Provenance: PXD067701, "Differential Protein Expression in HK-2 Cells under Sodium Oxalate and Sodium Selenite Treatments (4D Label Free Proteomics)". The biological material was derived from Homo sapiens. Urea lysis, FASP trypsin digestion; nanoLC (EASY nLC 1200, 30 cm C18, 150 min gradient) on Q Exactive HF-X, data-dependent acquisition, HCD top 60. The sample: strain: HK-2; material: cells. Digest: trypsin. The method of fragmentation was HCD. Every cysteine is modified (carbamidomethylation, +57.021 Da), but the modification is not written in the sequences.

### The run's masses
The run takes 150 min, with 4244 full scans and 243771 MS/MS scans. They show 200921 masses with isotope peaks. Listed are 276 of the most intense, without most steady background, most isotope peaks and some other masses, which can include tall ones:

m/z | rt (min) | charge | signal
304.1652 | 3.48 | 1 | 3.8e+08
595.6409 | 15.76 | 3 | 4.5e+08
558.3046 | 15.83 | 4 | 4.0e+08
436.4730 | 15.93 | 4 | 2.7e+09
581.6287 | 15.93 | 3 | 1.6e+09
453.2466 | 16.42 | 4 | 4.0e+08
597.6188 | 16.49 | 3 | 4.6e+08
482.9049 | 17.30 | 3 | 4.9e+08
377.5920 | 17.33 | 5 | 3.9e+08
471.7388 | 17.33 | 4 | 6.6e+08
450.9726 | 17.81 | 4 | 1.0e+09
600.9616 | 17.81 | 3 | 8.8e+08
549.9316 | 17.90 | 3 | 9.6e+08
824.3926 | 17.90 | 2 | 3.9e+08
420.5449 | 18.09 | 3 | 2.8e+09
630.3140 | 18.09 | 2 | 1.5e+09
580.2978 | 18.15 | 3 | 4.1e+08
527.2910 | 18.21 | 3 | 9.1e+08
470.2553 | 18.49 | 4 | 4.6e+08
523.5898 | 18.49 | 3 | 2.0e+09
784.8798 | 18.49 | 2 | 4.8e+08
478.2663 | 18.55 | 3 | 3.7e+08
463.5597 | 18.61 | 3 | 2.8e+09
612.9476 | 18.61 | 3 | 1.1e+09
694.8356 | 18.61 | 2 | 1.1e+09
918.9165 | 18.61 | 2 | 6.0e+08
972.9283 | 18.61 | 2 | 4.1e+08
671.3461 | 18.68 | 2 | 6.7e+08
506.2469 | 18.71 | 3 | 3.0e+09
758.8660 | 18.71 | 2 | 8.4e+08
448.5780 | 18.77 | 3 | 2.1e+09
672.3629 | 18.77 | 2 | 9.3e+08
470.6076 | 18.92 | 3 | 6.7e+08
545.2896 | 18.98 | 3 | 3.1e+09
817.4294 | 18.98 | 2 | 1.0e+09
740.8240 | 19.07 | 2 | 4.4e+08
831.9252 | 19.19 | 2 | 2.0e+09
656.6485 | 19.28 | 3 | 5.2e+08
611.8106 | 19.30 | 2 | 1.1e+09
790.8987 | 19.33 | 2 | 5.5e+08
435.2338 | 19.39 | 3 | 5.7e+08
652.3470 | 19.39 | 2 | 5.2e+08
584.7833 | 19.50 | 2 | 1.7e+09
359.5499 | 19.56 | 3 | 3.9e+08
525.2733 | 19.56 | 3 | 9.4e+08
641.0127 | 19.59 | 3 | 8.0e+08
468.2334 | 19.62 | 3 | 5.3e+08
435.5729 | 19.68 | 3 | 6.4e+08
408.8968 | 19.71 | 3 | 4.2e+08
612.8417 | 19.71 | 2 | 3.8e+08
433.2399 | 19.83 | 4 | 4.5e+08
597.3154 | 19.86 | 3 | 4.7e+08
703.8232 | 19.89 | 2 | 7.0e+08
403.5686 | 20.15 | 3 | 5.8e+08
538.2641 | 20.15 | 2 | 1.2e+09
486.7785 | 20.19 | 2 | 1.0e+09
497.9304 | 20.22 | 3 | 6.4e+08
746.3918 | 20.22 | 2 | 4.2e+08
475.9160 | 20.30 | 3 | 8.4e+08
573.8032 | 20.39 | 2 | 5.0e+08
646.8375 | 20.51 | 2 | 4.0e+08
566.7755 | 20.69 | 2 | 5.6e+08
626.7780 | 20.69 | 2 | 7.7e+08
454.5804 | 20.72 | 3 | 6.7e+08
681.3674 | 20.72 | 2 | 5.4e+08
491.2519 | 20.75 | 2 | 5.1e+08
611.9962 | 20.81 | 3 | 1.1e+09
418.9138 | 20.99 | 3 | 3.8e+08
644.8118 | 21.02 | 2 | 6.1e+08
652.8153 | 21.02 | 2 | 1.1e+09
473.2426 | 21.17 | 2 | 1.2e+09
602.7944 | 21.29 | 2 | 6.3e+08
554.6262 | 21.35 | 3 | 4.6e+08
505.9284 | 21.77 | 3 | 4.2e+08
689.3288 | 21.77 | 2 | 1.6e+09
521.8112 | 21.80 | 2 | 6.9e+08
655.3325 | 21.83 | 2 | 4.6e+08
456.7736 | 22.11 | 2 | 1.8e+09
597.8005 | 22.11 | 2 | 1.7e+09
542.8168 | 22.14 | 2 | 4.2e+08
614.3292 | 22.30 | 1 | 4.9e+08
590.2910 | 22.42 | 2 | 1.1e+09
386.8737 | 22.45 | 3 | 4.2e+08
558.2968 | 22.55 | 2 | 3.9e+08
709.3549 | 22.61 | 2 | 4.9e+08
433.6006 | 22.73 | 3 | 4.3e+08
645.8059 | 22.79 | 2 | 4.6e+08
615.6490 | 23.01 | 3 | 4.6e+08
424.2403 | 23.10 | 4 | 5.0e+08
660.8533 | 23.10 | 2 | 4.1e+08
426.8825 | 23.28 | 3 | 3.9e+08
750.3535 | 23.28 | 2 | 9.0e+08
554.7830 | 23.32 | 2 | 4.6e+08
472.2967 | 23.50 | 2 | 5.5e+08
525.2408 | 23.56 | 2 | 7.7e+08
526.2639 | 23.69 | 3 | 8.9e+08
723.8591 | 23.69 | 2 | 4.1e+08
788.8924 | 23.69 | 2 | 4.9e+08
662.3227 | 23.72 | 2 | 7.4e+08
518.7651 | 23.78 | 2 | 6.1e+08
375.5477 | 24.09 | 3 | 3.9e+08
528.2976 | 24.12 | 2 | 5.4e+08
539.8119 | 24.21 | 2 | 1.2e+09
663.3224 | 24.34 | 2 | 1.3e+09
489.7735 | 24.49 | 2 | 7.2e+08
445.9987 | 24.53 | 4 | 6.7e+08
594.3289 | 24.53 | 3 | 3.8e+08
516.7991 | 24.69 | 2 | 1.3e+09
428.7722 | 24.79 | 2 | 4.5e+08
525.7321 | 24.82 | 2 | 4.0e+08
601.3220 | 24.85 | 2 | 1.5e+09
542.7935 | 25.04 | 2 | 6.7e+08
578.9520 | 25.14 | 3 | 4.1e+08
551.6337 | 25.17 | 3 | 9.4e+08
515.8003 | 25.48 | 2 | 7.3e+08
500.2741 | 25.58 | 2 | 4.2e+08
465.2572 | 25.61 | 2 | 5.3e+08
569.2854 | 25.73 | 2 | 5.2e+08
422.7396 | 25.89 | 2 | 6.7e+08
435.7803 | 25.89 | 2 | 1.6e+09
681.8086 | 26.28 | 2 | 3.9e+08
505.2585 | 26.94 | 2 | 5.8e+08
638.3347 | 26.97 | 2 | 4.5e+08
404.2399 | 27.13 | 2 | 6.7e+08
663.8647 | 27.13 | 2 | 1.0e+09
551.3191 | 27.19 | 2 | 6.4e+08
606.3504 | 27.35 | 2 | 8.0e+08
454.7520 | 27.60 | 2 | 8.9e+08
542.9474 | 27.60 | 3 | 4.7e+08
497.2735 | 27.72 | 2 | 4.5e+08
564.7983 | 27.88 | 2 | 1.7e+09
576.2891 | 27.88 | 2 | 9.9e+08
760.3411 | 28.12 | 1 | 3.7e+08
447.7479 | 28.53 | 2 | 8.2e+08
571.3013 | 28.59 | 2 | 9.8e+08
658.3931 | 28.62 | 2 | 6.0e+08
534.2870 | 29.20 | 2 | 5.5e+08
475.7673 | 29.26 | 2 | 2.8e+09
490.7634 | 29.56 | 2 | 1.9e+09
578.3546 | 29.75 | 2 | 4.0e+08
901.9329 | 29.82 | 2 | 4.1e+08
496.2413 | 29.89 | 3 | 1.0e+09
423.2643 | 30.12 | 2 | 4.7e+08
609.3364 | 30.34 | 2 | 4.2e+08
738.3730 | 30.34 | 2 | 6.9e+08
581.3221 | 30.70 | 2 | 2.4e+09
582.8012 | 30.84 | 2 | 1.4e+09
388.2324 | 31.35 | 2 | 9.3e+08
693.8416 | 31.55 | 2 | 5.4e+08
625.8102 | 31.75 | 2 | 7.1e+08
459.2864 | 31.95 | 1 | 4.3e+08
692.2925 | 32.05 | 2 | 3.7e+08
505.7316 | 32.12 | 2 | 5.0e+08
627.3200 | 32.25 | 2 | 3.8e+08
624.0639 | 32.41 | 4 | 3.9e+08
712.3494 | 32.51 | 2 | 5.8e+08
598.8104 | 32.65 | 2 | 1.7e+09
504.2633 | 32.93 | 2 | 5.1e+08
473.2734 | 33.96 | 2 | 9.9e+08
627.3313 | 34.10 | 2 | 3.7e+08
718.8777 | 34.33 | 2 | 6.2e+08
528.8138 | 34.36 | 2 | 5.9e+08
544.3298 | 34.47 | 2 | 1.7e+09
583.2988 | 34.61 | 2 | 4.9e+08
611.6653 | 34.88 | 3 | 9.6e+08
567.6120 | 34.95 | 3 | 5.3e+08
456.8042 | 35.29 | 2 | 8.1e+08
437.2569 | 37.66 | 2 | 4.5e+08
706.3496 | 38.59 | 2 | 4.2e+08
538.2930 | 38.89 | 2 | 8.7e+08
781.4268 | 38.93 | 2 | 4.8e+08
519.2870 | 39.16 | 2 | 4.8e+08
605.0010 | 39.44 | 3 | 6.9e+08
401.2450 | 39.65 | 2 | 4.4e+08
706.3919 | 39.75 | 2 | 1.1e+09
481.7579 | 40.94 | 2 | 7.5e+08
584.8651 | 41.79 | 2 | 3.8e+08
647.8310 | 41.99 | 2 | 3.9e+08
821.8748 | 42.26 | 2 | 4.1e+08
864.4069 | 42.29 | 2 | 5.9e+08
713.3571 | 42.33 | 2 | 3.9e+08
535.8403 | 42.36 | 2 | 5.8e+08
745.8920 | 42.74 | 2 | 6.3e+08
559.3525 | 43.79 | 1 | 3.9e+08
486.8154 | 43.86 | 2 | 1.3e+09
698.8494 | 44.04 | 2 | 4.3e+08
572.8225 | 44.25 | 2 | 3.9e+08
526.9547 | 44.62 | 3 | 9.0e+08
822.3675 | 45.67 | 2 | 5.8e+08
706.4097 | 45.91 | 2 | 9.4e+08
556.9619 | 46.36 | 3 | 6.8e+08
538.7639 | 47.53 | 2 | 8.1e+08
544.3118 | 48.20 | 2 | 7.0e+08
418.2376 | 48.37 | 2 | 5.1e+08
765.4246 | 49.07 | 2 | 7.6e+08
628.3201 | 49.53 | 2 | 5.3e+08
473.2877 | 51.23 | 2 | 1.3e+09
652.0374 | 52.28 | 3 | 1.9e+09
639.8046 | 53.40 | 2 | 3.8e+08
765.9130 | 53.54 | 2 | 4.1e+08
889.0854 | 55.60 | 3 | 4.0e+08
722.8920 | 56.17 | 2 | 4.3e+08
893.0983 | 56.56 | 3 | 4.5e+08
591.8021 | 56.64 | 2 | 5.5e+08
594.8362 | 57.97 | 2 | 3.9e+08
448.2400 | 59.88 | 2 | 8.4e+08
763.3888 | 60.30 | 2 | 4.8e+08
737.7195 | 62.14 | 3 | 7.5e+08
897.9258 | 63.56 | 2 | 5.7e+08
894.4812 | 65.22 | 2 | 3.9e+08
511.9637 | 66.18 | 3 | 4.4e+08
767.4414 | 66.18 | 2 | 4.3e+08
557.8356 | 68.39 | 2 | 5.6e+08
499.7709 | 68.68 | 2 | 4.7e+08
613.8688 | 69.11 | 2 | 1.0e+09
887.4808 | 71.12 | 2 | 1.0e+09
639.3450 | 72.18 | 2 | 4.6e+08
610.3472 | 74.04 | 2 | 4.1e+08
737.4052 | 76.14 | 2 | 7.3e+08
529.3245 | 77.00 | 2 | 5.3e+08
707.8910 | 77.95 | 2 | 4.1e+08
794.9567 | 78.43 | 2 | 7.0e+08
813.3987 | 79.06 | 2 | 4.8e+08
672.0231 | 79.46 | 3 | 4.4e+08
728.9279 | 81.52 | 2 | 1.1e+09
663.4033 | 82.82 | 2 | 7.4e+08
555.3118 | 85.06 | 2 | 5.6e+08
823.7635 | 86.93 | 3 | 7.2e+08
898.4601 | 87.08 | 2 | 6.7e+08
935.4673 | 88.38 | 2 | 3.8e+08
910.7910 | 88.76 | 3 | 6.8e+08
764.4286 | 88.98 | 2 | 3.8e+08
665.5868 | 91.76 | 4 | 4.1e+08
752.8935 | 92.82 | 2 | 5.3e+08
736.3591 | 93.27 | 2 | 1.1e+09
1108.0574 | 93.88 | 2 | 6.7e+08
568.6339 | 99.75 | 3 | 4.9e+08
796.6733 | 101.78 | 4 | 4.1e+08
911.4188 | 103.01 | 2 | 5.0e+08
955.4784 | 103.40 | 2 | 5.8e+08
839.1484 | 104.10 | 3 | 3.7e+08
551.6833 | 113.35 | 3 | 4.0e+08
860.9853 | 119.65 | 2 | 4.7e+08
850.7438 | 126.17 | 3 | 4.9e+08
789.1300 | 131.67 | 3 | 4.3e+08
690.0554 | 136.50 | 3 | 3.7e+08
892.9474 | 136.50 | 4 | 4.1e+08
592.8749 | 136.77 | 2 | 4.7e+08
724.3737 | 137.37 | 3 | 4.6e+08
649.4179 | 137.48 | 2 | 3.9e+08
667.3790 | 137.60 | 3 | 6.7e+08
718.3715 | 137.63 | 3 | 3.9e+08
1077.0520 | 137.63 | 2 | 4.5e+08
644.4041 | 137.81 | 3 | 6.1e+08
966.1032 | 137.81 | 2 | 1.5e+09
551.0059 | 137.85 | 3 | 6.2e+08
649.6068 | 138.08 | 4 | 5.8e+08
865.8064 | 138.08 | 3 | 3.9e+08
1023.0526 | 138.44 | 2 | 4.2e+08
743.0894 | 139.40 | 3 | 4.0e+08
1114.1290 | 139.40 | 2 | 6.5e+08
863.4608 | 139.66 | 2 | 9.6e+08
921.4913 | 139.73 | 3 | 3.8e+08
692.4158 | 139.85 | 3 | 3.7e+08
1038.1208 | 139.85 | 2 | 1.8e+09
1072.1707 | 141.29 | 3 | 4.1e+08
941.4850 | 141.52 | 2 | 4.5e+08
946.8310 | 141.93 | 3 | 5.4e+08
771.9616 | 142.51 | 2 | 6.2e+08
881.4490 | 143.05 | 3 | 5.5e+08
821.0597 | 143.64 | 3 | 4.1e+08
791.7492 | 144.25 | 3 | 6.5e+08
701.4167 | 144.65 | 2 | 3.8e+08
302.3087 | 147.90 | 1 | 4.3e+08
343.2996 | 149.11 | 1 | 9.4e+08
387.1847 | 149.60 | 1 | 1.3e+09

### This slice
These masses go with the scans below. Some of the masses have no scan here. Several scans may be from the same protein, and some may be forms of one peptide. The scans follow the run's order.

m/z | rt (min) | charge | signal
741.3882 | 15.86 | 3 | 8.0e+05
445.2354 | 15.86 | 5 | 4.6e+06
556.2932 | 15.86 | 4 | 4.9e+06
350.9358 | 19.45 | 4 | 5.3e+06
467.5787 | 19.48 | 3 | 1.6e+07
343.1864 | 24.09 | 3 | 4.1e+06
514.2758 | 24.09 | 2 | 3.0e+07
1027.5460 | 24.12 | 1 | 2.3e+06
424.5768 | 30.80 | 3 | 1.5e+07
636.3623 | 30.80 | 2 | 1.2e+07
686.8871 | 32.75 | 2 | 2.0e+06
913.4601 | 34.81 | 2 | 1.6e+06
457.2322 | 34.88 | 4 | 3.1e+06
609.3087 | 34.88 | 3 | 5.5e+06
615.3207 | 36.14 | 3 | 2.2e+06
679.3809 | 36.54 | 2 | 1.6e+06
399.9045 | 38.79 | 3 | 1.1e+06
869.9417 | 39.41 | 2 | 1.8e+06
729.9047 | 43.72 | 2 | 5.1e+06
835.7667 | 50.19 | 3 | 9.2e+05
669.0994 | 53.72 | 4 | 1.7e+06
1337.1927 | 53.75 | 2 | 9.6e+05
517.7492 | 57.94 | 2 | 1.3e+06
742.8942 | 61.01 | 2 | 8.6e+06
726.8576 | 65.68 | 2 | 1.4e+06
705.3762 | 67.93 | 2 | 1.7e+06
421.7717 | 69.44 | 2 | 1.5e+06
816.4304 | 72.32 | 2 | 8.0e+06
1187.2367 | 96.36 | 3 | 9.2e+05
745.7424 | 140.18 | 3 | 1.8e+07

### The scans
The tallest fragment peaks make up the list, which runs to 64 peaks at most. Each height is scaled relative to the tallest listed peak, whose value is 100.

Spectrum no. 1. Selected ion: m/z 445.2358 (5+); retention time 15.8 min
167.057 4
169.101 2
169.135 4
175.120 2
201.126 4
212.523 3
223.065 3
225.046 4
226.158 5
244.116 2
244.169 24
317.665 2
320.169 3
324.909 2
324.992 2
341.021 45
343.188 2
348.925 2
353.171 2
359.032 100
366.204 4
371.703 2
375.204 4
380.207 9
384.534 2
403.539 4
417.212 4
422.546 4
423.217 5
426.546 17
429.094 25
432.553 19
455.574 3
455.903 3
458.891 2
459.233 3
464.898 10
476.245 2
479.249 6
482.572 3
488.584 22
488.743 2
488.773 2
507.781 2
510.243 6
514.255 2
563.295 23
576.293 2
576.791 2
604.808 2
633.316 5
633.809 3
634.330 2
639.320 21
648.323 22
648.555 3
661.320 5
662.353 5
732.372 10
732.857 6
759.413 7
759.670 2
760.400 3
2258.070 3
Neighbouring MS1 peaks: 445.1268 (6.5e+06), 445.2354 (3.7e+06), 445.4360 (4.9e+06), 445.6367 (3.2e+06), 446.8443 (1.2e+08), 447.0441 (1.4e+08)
Ranking:
  PSRPPSHPSAHGSPAPVSTMPK | fairly confident
Assignments: 244.17 y2 +PK, 375.20 y3 +M, 476.25 y4 +T, 563.30 y5 +S, 662.35 y6 +V, 759.41 y7 +P, 380.21 y7++, 507.78 y10++ +SPA, 576.29 b11++, 384.53 b11+++, 604.81 b12++ +G, 403.54 b12+++, 648.32 b13++ +S, 432.55 b13+++, 464.90 b14+++ +P, 732.37 b15++ +A, 488.58 b15+++, 226.16 y2-H2O, 459.23 y4-NH3, 371.70 y7-NH3++, 639.32 b13-H2O++, 576.79 b11++ 13C

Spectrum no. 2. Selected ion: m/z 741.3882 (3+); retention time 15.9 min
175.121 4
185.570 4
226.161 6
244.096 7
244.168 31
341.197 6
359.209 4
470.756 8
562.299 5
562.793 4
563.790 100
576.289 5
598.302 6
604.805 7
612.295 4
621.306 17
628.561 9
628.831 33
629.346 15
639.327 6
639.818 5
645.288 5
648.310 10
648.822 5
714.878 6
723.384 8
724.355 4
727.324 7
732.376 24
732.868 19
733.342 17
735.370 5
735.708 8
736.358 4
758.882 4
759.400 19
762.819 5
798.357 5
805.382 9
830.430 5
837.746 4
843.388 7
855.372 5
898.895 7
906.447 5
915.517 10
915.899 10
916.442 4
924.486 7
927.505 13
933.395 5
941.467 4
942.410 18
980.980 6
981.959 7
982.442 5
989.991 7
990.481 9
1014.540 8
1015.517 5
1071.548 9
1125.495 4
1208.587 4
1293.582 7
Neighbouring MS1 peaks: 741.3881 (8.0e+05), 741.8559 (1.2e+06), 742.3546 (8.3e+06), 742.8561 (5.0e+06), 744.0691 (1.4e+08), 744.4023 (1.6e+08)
The same neutral mass as scan 1, in a different charge state and at about the same time. Shared peaks include scan 1's b11++, b12++, b13++ and y2.
Ranking:
  PSRPPSHPSAHGSPAPVSTMPK | fairly confident
Assignments: 244.17 y2 +PK, 927.51 y9, 1014.54 y10 +S, 1071.55 y11 +G, 732.38 y15++, 941.47 y19++, 341.20 b3 +PSR, 759.40 b7, 576.29 b11++, 1208.59 b12 +G, 604.81 b12++, 648.31 b13++ +S, 830.43 b17++, 924.49 b19++ +ST, 989.99 b20++ +M, 723.38 y15-H2O++, 639.33 b13-H2O++, 639.82 b13-NH3++, 980.98 b20-H2O++, 735.37 p-H2O+++, 735.71 p-NH3+++

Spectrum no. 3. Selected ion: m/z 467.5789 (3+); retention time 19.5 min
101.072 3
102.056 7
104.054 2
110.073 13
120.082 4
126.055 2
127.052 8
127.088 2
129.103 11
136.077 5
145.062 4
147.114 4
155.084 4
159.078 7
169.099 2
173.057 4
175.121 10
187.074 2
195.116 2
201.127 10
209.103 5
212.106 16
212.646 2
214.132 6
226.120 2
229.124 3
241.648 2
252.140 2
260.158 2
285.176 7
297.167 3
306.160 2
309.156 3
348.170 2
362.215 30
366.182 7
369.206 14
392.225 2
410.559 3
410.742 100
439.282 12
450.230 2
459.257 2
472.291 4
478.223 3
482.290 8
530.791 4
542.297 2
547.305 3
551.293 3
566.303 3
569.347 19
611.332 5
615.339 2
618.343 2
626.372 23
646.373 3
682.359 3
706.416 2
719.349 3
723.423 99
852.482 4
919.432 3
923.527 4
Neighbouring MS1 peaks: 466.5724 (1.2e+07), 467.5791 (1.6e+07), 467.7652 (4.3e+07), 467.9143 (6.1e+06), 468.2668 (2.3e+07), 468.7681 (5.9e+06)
Ranking:
  GDPAHAGLAELGHR | confident
Assignments: 175.12 y1 +R, 369.21 y3 +GH, 482.29 y4 +L, 241.65 y4++, 611.33 y5 +E, 682.36 y6 +A, 852.48 y8 +GL, 923.53 y9 +A, 530.79 y10++ +H, 566.30 y11++ +A, 173.06 b2 +GD, 719.35 b8, 919.43 b10 +AE, 297.17 y5-H2O++, 145.06 a2, 102.06 imm. E, 110.07 imm. H

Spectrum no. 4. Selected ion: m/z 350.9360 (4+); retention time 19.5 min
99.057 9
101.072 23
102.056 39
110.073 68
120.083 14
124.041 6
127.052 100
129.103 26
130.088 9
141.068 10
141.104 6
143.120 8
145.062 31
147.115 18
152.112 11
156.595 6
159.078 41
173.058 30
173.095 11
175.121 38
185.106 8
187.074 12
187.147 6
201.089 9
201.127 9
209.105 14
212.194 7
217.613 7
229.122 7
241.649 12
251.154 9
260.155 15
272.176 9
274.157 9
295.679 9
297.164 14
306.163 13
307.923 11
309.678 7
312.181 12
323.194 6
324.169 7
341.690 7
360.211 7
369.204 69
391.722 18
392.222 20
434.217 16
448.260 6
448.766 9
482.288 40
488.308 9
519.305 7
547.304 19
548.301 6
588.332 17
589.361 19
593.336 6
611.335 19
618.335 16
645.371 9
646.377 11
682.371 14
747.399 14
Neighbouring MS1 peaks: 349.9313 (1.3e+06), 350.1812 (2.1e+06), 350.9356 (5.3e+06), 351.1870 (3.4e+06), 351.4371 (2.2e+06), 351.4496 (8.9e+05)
Same neutral mass as scan 3, at another charge and at about the same time. The peaks in common include that scan's b2, y1, y3, y4, y4++, y5 and y6.
Ranking:
  GDPAHAGLAELGHR | confident
Assignments: 175.12 y1 +R, 312.18 y2 +H, 156.60 y2++, 369.20 y3 +G, 185.11 y3++, 482.29 y4 +L, 241.65 y4++, 611.34 y5 +E, 682.37 y6 +A, 341.69 y6++, 307.92 y12++++, 173.06 b2 +GD, 297.16 y5-H2O++, 145.06 a2, 306.16 internal PAH, 547.30 internal PAHAGL, 102.06 imm. E, 110.07 imm. H

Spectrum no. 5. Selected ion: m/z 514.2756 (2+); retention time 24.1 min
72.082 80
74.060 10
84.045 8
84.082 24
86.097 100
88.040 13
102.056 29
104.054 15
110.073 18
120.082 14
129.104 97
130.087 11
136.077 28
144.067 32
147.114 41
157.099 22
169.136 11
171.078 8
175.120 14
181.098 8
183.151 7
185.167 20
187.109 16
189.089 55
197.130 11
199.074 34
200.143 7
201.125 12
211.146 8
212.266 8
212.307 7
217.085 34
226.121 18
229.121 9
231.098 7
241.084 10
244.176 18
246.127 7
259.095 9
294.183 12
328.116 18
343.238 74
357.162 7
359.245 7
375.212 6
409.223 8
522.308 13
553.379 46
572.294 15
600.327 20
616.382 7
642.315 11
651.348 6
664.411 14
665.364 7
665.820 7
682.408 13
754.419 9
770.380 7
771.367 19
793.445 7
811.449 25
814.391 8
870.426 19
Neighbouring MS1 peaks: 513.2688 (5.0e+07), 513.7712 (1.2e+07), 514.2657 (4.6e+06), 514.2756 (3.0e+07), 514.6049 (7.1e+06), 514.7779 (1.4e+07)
Ranking:
  DTEEPLPVK | confident
Assignments: 147.11 y1 +K, 343.24 y3 +PV, 553.38 y5 +PL, 682.41 y6 +E, 811.45 y7 +E, 217.09 b2 +DT, 129.10 y1-H2O, 130.09 y1-NH3, 664.41 y6-H2O, 793.45 y7-H2O, 199.07 b2-H2O, 328.12 b3-H2O, 88.04 a1, 189.09 a2, 169.14 internal PV-CO, 183.15 internal PL-CO, 197.13 internal PV, 211.15 internal PL, 231.10 internal TE, 241.08 internal EE-H2O, 259.10 internal EE, 72.08 imm. V, 74.06 imm. T, 84.05 imm. E-H2O, 84.08 imm. K-NH3, 86.10 imm. L/I, 102.06 imm. E

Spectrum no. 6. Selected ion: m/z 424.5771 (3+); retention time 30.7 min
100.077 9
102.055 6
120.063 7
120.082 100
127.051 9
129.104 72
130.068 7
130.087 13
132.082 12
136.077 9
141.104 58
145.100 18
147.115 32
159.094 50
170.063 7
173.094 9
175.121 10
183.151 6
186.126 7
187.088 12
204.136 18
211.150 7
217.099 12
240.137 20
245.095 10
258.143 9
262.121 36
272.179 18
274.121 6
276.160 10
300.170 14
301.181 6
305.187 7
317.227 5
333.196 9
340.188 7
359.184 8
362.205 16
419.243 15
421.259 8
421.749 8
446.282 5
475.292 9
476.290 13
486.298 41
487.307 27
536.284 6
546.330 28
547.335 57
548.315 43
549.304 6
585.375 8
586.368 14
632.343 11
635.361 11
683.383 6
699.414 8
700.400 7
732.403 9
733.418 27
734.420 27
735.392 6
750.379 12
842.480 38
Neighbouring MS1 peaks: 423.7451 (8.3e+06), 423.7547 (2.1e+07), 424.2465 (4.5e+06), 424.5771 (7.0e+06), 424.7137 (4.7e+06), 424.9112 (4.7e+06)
Ranking:
  ATEKPLGELWK | fairly confident
Assignments: 147.12 y1 +K, 333.20 y2 +W, 446.28 y3 +L, 632.34 y5 +GE, 842.48 y7 +PL, 421.75 y7++, 173.09 b2 +AT, 129.10 y1-H2O, 130.09 y1-NH3, 340.19 b7-H2O++, 145.10 a2, 102.06 imm. E, 159.09 imm. W

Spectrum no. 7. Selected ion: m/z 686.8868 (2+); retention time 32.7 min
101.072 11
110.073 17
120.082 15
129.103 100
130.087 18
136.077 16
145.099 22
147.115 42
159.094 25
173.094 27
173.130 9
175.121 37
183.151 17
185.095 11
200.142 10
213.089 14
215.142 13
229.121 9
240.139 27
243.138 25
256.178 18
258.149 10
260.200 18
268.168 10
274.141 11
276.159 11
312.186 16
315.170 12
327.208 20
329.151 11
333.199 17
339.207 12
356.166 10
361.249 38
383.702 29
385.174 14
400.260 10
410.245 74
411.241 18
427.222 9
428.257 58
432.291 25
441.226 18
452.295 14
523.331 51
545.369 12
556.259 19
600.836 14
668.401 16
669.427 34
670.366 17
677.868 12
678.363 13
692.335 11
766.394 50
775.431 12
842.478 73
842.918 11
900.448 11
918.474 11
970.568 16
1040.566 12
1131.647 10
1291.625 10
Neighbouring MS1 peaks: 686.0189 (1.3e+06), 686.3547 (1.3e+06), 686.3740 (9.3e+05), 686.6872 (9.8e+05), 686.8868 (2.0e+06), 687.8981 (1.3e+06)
Relative to scan 6, this peptide measures about 101.05 Da heavier. Shared peaks include scan 6's y1 and y7. Shifted by that mass: that scan's b2 to 274.14 (b3 here).
Ranking:
  TATEKPLGELWK | confident
Assignments: 147.12 y1 +K, 842.48 y7, 970.57 y8 +K, 600.84 y10++ +TE, 173.09 b2 +TA, 274.14 b3 +T, 1040.57 b10, 129.10 y1-H2O, 130.09 y1-NH3, 385.17 b4-H2O, 145.10 a2, 677.87 p-H2O++, 678.36 p-NH3++, 268.17 internal PLG, 159.09 imm. W

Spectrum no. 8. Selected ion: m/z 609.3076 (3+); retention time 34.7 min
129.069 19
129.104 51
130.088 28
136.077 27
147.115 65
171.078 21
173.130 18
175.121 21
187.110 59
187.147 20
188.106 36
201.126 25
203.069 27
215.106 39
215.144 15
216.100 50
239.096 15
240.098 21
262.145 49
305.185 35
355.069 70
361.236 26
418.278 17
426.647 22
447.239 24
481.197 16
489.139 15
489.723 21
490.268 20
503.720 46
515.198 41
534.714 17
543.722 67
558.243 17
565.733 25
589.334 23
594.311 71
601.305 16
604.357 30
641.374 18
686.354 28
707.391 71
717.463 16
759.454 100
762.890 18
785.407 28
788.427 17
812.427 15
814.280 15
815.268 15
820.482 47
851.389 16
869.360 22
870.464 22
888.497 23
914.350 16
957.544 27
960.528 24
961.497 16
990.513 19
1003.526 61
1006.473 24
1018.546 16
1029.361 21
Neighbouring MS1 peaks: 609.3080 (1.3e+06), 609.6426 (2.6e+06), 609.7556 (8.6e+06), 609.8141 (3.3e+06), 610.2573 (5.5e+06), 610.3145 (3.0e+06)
Ranking:
  SDVEDHSVHLLFSANR | confident
Assignments: 175.12 y1 +R, 447.24 y4 +SAN, 594.31 y5 +F, 707.39 y6 +L, 820.48 y7 +L, 957.54 y8 +H, 762.89 y13++, 812.43 y14++ +V, 203.07 b2 +SD, 869.36 b8, 503.72 b9++ +H

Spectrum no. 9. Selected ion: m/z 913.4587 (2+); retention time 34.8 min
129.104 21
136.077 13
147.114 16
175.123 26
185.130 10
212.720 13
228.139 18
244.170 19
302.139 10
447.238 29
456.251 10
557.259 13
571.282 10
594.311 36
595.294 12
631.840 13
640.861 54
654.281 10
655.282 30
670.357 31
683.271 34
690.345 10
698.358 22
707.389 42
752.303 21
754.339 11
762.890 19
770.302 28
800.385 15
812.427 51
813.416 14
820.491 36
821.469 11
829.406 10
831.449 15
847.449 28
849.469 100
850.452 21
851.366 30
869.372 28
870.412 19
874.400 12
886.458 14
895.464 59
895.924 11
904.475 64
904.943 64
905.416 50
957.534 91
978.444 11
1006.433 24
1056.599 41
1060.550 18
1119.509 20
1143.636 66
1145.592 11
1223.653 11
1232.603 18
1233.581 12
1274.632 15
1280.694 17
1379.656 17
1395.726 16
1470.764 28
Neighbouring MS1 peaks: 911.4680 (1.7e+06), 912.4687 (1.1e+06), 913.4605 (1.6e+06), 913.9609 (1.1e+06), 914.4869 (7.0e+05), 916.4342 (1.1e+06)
The same neutral mass as scan 8, in a different charge state and at about the same time. The peaks in common include that scan's y1, y4, y5, y6, y7, y8, y13++ and y14++.
Ranking:
  SDVEDHSVHLLFSANR | confident
Assignments: 175.12 y1 +R, 447.24 y4 +SAN, 594.31 y5 +F, 707.39 y6 +L, 820.49 y7 +L, 957.53 y8 +H, 1056.60 y9 +V, 1143.64 y10 +S, 1280.69 y11 +H, 640.86 y11++, 1395.73 y12 +D, 698.36 y12++, 762.89 y13++ +E, 812.43 y14++ +V, 302.14 b3 +SDV, 683.27 b6 +EDH, 770.30 b7 +S, 869.37 b8 +V, 1006.43 b9 +H, 1119.51 b10 +L, 1232.60 b11 +L, 1379.66 b12 +F, 690.35 b12++, 631.84 y11-H2O++, 752.30 b7-H2O, 851.37 b8-H2O, 904.94 p-NH3++

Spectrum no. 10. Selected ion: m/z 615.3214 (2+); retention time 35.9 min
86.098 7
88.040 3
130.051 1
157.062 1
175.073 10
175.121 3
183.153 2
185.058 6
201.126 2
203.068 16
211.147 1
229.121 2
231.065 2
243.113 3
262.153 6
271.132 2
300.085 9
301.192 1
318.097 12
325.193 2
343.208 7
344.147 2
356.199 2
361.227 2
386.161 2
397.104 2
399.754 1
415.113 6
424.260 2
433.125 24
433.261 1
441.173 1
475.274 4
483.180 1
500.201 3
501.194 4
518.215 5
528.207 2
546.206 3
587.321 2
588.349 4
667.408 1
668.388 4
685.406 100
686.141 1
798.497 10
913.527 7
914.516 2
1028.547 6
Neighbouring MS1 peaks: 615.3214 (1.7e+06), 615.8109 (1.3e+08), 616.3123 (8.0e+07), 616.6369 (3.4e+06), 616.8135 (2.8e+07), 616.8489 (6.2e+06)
Ranking: no confident match

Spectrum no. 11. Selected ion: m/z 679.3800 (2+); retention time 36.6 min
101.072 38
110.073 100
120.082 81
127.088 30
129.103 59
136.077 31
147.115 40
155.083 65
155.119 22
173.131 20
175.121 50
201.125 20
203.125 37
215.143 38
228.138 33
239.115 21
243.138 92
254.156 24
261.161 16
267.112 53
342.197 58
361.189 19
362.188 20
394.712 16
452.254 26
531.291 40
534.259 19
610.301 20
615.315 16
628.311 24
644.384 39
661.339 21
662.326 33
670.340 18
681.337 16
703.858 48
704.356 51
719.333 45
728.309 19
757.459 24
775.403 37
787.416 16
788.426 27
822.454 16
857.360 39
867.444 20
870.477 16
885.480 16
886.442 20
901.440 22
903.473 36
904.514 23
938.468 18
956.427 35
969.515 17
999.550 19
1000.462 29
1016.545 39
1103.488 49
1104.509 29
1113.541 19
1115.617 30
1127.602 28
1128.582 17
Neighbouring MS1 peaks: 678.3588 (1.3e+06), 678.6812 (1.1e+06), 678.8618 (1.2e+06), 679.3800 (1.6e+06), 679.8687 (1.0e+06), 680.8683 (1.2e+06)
Ranking:
  IEVLQLQDQGSK | fairly confident
Assignments: 147.12 y1 +K, 534.26 y5, 662.33 y6 +Q, 775.40 y7 +L, 903.47 y8 +Q, 1016.55 y9 +L, 1115.62 y10 +V, 243.14 b2 +IE, 129.10 y1-H2O, 886.44 y8-NH3, 215.14 a2, 101.07 imm. Q

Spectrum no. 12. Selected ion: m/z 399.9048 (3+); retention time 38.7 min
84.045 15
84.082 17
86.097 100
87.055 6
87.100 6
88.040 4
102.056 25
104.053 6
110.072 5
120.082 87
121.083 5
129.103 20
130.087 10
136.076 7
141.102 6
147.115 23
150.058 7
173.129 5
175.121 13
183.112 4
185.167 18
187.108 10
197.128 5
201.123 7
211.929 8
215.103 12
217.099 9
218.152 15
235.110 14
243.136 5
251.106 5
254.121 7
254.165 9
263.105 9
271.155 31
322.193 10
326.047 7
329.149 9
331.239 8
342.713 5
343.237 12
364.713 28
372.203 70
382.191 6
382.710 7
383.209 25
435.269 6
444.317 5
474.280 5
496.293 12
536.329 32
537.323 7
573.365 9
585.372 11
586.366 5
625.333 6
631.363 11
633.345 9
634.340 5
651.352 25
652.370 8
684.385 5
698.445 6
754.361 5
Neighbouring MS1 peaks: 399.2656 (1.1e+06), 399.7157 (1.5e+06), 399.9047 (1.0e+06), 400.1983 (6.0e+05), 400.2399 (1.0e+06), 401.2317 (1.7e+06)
Ranking:
  RPELEELLAK | confident
Assignments: 147.12 y1 +K, 218.15 y2 +A, 331.24 y3 +L, 444.32 y4 +L, 573.37 y5 +E, 254.17 b2 +RP, 383.21 b3 +E, 496.29 b4 +L, 625.33 b5 +E, 129.10 y1-H2O, 130.09 y1-NH3, 201.12 y2-NH3, 684.39 y6-H2O, 84.05 imm. E-H2O, 84.08 imm. K-NH3, 86.10 imm. L/I, 102.06 imm. E, 87.10 imm. L/I 13C

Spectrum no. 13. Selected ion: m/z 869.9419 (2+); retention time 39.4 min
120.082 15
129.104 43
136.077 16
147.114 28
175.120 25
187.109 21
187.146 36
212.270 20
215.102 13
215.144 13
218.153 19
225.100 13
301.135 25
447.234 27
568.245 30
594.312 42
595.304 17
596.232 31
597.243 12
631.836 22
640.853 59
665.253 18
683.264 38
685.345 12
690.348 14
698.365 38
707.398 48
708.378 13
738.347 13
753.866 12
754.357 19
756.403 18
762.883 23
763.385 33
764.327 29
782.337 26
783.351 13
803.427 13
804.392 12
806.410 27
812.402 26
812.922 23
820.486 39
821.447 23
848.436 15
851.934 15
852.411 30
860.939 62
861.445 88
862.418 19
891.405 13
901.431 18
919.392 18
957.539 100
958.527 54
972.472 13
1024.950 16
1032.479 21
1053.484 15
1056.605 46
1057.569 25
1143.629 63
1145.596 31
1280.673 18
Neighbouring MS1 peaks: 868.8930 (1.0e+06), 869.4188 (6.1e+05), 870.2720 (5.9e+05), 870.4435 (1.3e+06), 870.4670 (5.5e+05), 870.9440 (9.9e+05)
Compared with scan 8, this peptide measures about 87.03 Da lighter. Recurring here: scan 8's y1, y4, y8 and y13++. Shifted by that mass: that scan's b8 to 782.34 (b7 here).
Ranking:
  DVEDHSVHLLFSANR | confident
Assignments: 175.12 y1 +R, 447.23 y4 +SAN, 957.54 y8, 1056.61 y9 +V, 1143.63 y10 +S, 1280.67 y11 +H, 640.85 y11++, 698.37 y12++ +D, 762.88 y13++ +E, 812.40 y14++ +V, 215.10 b2 +DV, 596.23 b5 +EDH, 683.26 b6 +S, 782.34 b7 +V, 919.39 b8 +H, 1032.48 b9 +L, 690.35 y6-NH3, 803.43 y7-NH3, 631.84 y11-H2O++, 753.87 y13-H2O++, 754.36 y13-NH3++, 665.25 b6-H2O, 764.33 b7-H2O, 187.11 a2, 860.94 p-H2O++, 225.10 internal HS, 120.08 imm. F, 763.39 y13++ 13C, 861.45 p-H2O++ 13C

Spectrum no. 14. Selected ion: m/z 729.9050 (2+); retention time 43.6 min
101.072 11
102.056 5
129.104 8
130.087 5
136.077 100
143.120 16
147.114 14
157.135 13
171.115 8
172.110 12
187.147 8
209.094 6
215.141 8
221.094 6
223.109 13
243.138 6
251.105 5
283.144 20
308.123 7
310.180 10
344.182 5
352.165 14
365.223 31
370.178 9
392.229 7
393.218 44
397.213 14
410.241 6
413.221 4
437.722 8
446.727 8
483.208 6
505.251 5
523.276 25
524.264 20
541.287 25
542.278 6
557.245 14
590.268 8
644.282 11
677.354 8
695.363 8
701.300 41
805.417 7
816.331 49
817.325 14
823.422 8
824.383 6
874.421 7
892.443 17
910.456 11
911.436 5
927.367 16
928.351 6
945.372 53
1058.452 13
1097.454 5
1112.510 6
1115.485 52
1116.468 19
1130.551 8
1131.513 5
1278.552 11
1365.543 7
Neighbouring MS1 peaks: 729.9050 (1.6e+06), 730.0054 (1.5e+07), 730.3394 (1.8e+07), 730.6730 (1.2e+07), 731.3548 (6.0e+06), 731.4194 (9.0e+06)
Ranking:
  TIEVLQLQDQGSK | tentative
Assignments: 147.11 y1 +K, 215.14 b2 +TI, 344.18 b3 +E, 129.10 y1-H2O, 130.09 y1-NH3, 187.15 a2, 101.07 imm. Q, 102.06 imm. E

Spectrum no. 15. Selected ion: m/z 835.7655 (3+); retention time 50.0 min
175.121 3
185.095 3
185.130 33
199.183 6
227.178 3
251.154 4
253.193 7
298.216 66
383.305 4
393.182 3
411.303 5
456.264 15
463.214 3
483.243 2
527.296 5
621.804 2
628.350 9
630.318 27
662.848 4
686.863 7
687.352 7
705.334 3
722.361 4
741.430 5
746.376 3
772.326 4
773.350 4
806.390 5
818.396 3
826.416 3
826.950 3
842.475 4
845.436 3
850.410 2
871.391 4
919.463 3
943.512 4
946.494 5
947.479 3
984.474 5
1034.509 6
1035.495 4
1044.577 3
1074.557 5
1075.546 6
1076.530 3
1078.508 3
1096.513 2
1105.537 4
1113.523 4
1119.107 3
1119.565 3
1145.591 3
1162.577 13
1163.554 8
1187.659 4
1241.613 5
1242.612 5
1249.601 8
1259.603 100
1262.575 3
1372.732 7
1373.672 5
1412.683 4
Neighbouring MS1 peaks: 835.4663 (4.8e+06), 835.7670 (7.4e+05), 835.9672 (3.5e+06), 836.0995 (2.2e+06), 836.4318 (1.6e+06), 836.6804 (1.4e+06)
Ranking:
  HLLQDDISSSYTTTTTITAPPSR | confident
Assignments: 175.12 y1 +R, 456.26 y4 +PPS, 527.30 y5 +A, 628.35 y6 +T, 741.43 y7 +I, 842.48 y8 +T, 943.51 y9 +T, 1044.58 y10 +T, 251.15 b2 +HL, 722.36 b6, 1096.51 b10, 1259.60 b11 +Y, 1119.57 y21-NH3++, 705.33 b6-NH3, 818.40 b7-NH3, 1078.51 b10-H2O, 1241.61 b11-H2O, 773.35 b14-NH3++, 1242.61 b11-H2O 13C

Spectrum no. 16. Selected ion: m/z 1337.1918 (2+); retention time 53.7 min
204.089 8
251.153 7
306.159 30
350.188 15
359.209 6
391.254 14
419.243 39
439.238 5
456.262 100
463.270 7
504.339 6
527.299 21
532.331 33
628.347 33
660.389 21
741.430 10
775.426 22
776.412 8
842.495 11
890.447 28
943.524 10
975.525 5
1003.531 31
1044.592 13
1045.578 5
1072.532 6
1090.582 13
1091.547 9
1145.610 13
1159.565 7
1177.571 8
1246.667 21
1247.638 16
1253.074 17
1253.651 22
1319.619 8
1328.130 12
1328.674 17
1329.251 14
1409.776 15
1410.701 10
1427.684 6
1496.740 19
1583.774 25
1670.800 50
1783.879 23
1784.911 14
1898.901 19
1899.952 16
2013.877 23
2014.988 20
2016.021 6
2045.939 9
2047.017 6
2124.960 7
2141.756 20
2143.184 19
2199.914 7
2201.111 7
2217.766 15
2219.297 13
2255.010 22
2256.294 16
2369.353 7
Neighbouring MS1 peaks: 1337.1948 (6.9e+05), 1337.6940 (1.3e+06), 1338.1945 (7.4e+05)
Compared with scan 15, this peptide measures about 168.09 Da heavier. The peaks in common include that scan's y4, y5, y6, y7, y9 and y10. Shifted by that mass: that scan's b2 to 419.24 (b4 here), b6 to 890.45 (b8 here), b11 to 1427.68 (b13 here).
Ranking:
  PAHLLQDDISSSYTTTTTITAPPSR | confident
Assignments: 359.21 y3 +PSR, 456.26 y4 +P, 527.30 y5 +A, 628.35 y6 +T, 741.43 y7 +I, 842.50 y8 +T, 943.52 y9 +T, 1044.59 y10 +T, 1145.61 y11 +T, 1246.67 y12 +T, 1496.74 y14 +SY, 1583.77 y15 +S, 1670.80 y16 +S, 1783.88 y17 +I, 1898.90 y18 +D, 306.16 b3 +PAH, 419.24 b4 +L, 532.33 b5 +L, 660.39 b6 +Q, 775.43 b7 +D, 890.45 b8 +D, 1003.53 b9 +I, 1177.57 b11 +SS, 1427.68 b13 +SY, 439.24 y4-NH3, 2124.96 y20-NH3, 1072.53 b10-H2O, 1159.57 b11-H2O, 2201.11 b21-NH3, 1328.67 p-NH3++, 251.15 internal HL

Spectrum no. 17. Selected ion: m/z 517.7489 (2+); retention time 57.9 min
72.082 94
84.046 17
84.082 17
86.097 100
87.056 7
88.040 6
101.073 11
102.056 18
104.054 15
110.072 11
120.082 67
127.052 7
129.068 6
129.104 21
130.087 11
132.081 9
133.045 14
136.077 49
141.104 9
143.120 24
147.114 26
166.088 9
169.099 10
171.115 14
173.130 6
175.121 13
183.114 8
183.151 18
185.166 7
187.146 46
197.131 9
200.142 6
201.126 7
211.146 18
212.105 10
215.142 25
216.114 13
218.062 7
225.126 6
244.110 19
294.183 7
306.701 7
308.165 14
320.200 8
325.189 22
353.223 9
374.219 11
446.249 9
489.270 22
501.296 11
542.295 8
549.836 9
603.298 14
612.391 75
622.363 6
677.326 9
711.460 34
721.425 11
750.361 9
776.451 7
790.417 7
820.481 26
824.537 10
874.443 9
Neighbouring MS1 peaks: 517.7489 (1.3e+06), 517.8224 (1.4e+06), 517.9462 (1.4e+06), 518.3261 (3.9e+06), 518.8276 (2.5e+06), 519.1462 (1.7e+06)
Ranking:
  CGFQFTFK | leaning
Assignments: 147.11 y1 +K, 294.18 y2 +F, 542.30 y4 +FT, 874.44 y7 +GFQ, 218.06 b2 +CG, 129.10 y1-H2O, 130.09 y1-NH3, 133.05 a1, 84.05 imm. Q-NH3, 84.08 imm. K-NH3, 101.07 imm. Q, 120.08 imm. F

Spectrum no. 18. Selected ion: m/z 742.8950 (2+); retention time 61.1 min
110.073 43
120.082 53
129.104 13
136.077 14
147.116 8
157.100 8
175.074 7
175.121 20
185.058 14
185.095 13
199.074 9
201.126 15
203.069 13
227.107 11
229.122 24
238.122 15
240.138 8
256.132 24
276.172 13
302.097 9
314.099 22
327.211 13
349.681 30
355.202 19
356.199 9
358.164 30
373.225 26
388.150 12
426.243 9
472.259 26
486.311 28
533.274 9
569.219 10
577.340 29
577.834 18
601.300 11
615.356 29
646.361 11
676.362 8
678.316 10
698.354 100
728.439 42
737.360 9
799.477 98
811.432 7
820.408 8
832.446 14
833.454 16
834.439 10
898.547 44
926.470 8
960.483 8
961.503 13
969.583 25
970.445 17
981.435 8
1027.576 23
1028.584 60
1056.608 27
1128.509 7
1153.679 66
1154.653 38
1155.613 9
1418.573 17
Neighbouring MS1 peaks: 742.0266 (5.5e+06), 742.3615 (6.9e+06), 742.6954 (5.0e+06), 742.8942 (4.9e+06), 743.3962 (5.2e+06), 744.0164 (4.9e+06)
Ranking:
  DSEPSAVALELPTR | confident
Assignments: 175.12 y1 +R, 276.17 y2 +T, 373.23 y3 +P, 486.31 y4 +L, 615.36 y5 +E, 728.44 y6 +L, 799.48 y7 +A, 898.55 y8 +V, 969.58 y9 +A, 1056.61 y10 +S, 1153.68 y11 +P, 577.34 y11++, 203.07 b2 +DS, 356.20 y3-NH3, 185.06 b2-H2O, 314.10 b3-H2O, 175.07 a2, 157.10 internal PS-CO, 185.10 internal PS, 227.11 internal EP, 238.12 internal PSA-H2O, 256.13 internal PSA, 355.20 internal PSAV, 426.24 internal PSAVA

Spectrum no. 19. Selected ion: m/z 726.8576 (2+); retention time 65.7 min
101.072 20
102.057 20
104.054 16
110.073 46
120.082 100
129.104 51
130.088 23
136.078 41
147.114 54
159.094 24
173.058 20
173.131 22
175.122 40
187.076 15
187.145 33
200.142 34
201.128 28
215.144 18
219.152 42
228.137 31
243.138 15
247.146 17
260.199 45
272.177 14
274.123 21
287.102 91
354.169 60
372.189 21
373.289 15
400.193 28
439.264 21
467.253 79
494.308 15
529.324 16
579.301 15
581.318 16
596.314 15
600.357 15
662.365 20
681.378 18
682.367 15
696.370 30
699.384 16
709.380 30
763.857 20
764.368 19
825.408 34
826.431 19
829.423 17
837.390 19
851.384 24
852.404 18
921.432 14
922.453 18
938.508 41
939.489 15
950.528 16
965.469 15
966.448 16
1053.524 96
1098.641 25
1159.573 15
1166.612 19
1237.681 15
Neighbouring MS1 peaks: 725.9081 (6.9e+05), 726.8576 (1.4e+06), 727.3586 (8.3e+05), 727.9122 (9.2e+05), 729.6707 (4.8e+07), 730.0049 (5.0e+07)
Ranking:
  DGNIDLESDSFLK | confident
Assignments: 147.11 y1 +K, 260.20 y2 +L, 494.31 y4 +SF, 696.37 y6 +SD, 825.41 y7 +E, 938.51 y8 +L, 1053.52 y9 +D, 1166.61 y10 +I, 173.06 b2 +DG, 287.10 b3 +N, 400.19 b4 +I, 129.10 y1-H2O, 130.09 y1-NH3, 102.06 imm. E, 120.08 imm. F

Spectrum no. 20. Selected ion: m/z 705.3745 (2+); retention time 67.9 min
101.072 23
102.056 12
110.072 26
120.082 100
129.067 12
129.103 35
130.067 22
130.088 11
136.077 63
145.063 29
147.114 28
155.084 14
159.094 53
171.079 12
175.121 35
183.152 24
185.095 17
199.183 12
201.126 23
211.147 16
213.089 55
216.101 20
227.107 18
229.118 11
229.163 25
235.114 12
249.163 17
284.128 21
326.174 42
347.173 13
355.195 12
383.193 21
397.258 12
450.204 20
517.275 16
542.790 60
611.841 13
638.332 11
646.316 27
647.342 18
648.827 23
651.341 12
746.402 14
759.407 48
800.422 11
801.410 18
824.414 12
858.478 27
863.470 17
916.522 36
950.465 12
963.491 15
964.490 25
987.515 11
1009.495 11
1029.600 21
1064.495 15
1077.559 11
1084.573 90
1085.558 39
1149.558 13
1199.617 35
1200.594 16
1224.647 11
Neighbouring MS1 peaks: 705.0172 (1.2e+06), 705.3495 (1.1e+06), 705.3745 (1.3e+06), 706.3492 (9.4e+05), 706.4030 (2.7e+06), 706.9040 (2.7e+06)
Ranking:
  LPDPEVLEAVGDR | confident
Assignments: 175.12 y1 +R, 347.17 y3 +GD, 517.28 y5 +AV, 646.32 y6 +E, 759.41 y7 +L, 858.48 y8 +V, 987.52 y9 +E, 1084.57 y10 +P, 542.79 y10++, 1199.62 y11 +D, 648.83 y12++ +P, 211.15 b2 +LP, 326.17 b3 +D, 651.34 b6 +PEV, 964.49 b9 +LEA, 746.40 b7-H2O, 183.15 a2, 102.06 imm. E

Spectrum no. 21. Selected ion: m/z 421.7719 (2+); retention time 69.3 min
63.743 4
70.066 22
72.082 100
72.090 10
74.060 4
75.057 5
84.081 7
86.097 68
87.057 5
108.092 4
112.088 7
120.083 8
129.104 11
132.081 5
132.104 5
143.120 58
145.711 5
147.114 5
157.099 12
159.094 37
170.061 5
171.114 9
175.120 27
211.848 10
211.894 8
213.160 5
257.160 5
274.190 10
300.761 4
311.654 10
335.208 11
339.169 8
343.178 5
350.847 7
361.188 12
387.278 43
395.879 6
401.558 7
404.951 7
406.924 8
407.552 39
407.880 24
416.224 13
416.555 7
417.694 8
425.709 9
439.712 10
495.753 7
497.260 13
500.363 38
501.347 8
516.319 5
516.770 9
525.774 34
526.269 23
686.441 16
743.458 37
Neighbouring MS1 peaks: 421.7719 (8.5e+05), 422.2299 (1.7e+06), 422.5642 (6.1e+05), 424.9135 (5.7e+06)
Ranking:
  VGWLLVR | confident
Assignments: 175.12 y1 +R, 274.19 y2 +V, 387.28 y3 +L, 500.36 y4 +L, 686.44 y5 +W, 743.46 y6 +G, 157.10 b2 +VG, 343.18 b3 +W, 257.16 y2-NH3, 335.21 y5-NH3++, 129.10 a2, 213.16 internal LV, 72.08 imm. V, 86.10 imm. L/I, 112.09 imm. R-NH3, 159.09 imm. W

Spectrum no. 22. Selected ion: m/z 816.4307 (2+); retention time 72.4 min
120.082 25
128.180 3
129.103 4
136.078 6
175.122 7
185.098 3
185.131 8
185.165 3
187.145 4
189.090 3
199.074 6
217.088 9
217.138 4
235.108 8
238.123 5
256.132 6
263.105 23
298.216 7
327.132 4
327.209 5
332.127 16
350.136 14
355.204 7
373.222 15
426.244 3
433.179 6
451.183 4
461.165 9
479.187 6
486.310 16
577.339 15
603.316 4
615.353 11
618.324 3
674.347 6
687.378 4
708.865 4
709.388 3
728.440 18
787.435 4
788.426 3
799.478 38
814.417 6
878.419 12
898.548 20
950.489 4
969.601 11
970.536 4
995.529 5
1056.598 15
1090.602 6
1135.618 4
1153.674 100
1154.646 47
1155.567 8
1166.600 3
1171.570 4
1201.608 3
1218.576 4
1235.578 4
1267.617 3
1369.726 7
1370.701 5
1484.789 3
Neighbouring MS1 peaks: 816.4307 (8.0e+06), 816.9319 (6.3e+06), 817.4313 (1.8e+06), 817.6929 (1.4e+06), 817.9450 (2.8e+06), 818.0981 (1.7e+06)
Compared with scan 18, this peptide measures about 147.07 Da heavier. Recurring here: that scan's y3, y4, y5, y6, y7, y8, y11 and y11++. Moved by the same mass: that scan's b2 to 350.14 (b3 here).
Ranking:
  FDSEPSAVALELPTR | confident
Assignments: 175.12 y1 +R, 373.22 y3 +PT, 486.31 y4 +L, 615.35 y5 +E, 728.44 y6 +L, 799.48 y7 +A, 898.55 y8 +V, 1153.67 y11 +PSA, 577.34 y11++, 1484.79 y14 +DSE, 263.11 b2 +FD, 350.14 b3 +S, 479.19 b4 +E, 332.13 b3-H2O, 461.17 b4-H2O, 235.11 a2, 185.13 internal AL, 238.12 internal PSA-H2O, 256.13 internal PSA, 355.20 internal PSAV, 426.24 internal PSAVA, 120.08 imm. F

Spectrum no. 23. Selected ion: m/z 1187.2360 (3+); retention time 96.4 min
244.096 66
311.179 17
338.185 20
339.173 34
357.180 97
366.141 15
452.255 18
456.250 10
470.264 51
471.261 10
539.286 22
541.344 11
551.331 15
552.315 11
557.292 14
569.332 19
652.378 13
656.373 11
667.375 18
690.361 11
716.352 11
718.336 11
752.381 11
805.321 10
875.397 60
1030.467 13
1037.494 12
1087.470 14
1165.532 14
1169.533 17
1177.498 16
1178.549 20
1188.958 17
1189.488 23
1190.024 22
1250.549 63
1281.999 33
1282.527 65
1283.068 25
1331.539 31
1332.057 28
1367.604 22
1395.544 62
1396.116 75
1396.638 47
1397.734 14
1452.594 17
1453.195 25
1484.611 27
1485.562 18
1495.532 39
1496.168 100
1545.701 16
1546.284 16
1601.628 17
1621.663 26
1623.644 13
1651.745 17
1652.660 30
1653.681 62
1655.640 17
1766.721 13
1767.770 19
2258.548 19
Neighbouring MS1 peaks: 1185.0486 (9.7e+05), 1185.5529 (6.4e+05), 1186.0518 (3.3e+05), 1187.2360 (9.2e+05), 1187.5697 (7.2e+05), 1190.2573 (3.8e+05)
Ranking:
  ENILVSLGAVGEGFHN(+0.98)YHHSFPYDYSASEYR | leaning
Assignments: 338.19 y2 +YR, 875.40 y7, 1250.55 y10 +PYD, 1484.61 y12 +SF, 1621.66 y13 +H, 1087.47 y17++, 1189.49 y19++ +GF, 1282.53 y21++ +GE, 1332.06 y22++ +V, 1367.60 y23++ +A, 1396.12 y24++ +G, 1496.17 y26++ +SL, 1545.70 y27++ +V, 244.10 b2 +EN, 357.18 b3 +I, 470.26 b4 +L, 569.33 b5 +V, 656.37 b6 +S, 339.17 b3-H2O, 452.26 b4-H2O, 551.33 b5-H2O, 552.32 b5-NH3

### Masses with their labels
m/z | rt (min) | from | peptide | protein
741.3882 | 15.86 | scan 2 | PSRPPSHPSAHGSPAPVSTMPK | ATXN2
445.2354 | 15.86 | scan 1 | PSRPPSHPSAHGSPAPVSTMPK | ATXN2
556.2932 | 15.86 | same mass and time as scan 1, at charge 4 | PSRPPSHPSAHGSPAPVSTMPK | ATXN2
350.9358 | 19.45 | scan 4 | GDPAHAGLAELGHR | PBXIP1
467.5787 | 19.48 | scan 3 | GDPAHAGLAELGHR | PBXIP1
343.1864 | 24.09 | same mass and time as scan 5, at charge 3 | DTEEPLPVK | SON
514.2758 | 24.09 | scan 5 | DTEEPLPVK | SON
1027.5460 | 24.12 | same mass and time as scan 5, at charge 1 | DTEEPLPVK | SON
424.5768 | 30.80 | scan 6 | ATEKPLGELWK | DTYMK
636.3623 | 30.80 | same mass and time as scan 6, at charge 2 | ATEKPLGELWK | DTYMK
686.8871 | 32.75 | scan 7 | TATEKPLGELWK | DTYMK
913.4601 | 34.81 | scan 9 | SDVEDHSVHLLFSANR | DTYMK
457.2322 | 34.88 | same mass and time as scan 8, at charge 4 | SDVEDHSVHLLFSANR | DTYMK
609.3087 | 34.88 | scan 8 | SDVEDHSVHLLFSANR | DTYMK
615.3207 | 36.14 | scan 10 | no label | -
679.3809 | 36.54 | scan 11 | IEVLQLQDQGSK | MRPL48
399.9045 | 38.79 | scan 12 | RPELEELLAK | MRPL48
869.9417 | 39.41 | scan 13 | DVEDHSVHLLFSANR | DTYMK
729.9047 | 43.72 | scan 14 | TIEVLQLQDQGSK (only a guess) | MRPL48, if the peptide is right
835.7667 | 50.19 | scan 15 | HLLQDDISSSYTTTTTITAPPSR | SCD
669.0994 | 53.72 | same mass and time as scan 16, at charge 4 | PAHLLQDDISSSYTTTTTITAPPSR | SCD
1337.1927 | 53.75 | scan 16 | PAHLLQDDISSSYTTTTTITAPPSR | SCD
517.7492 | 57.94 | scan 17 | CGFQFTFK (uncertain) | DNAJA2, if the peptide is right
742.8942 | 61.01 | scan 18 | DSEPSAVALELPTR | SON
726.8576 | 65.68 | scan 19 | DGNIDLESDSFLK | SON
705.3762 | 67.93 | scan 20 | LPDPEVLEAVGDR | PBXIP1
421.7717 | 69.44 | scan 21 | VGWLLVR | SCD
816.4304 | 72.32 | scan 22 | FDSEPSAVALELPTR | SON
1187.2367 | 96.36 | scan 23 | ENILVSLGAVGEGFHN(+0.98)YHHSFPYDYSASEYR (uncertain) | SCD, if the peptide is right
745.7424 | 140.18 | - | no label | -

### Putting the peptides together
- Scans 3, 4 and 20: 2 peptides of Pre-B-cell leukemia transcription factor-interacting protein 1 (PBXIP1, Q96AQ6). These scans cover residues 233-245 and 422-435 of its 731 residues.
- Scans 5, 18, 19 and 22: 4 peptides of Protein SON (SON, P18583). These scans cover residues 145-172 and 1678-1686 of its 2426 residues.
- Scans 6, 7, 8, 9 and 13: 4 peptides of Thymidylate kinase (DTYMK, P23919). These scans cover residues 61-76 and 201-212 of its 212 residues.
- Scans 11 and 12: 2 peptides of Large ribosomal subunit protein mL48 (MRPL48, Q96GC5). These scans cover residues 132-143 and 201-210 of its 212 residues. Scan 14 may belong here too.
- Scans 15, 16 and 21: 3 peptides of Stearoyl-CoA desaturase (SCD, O00767). These scans cover residues 2-26 and 182-188 of its 359 residues. Scan 23 may belong here too.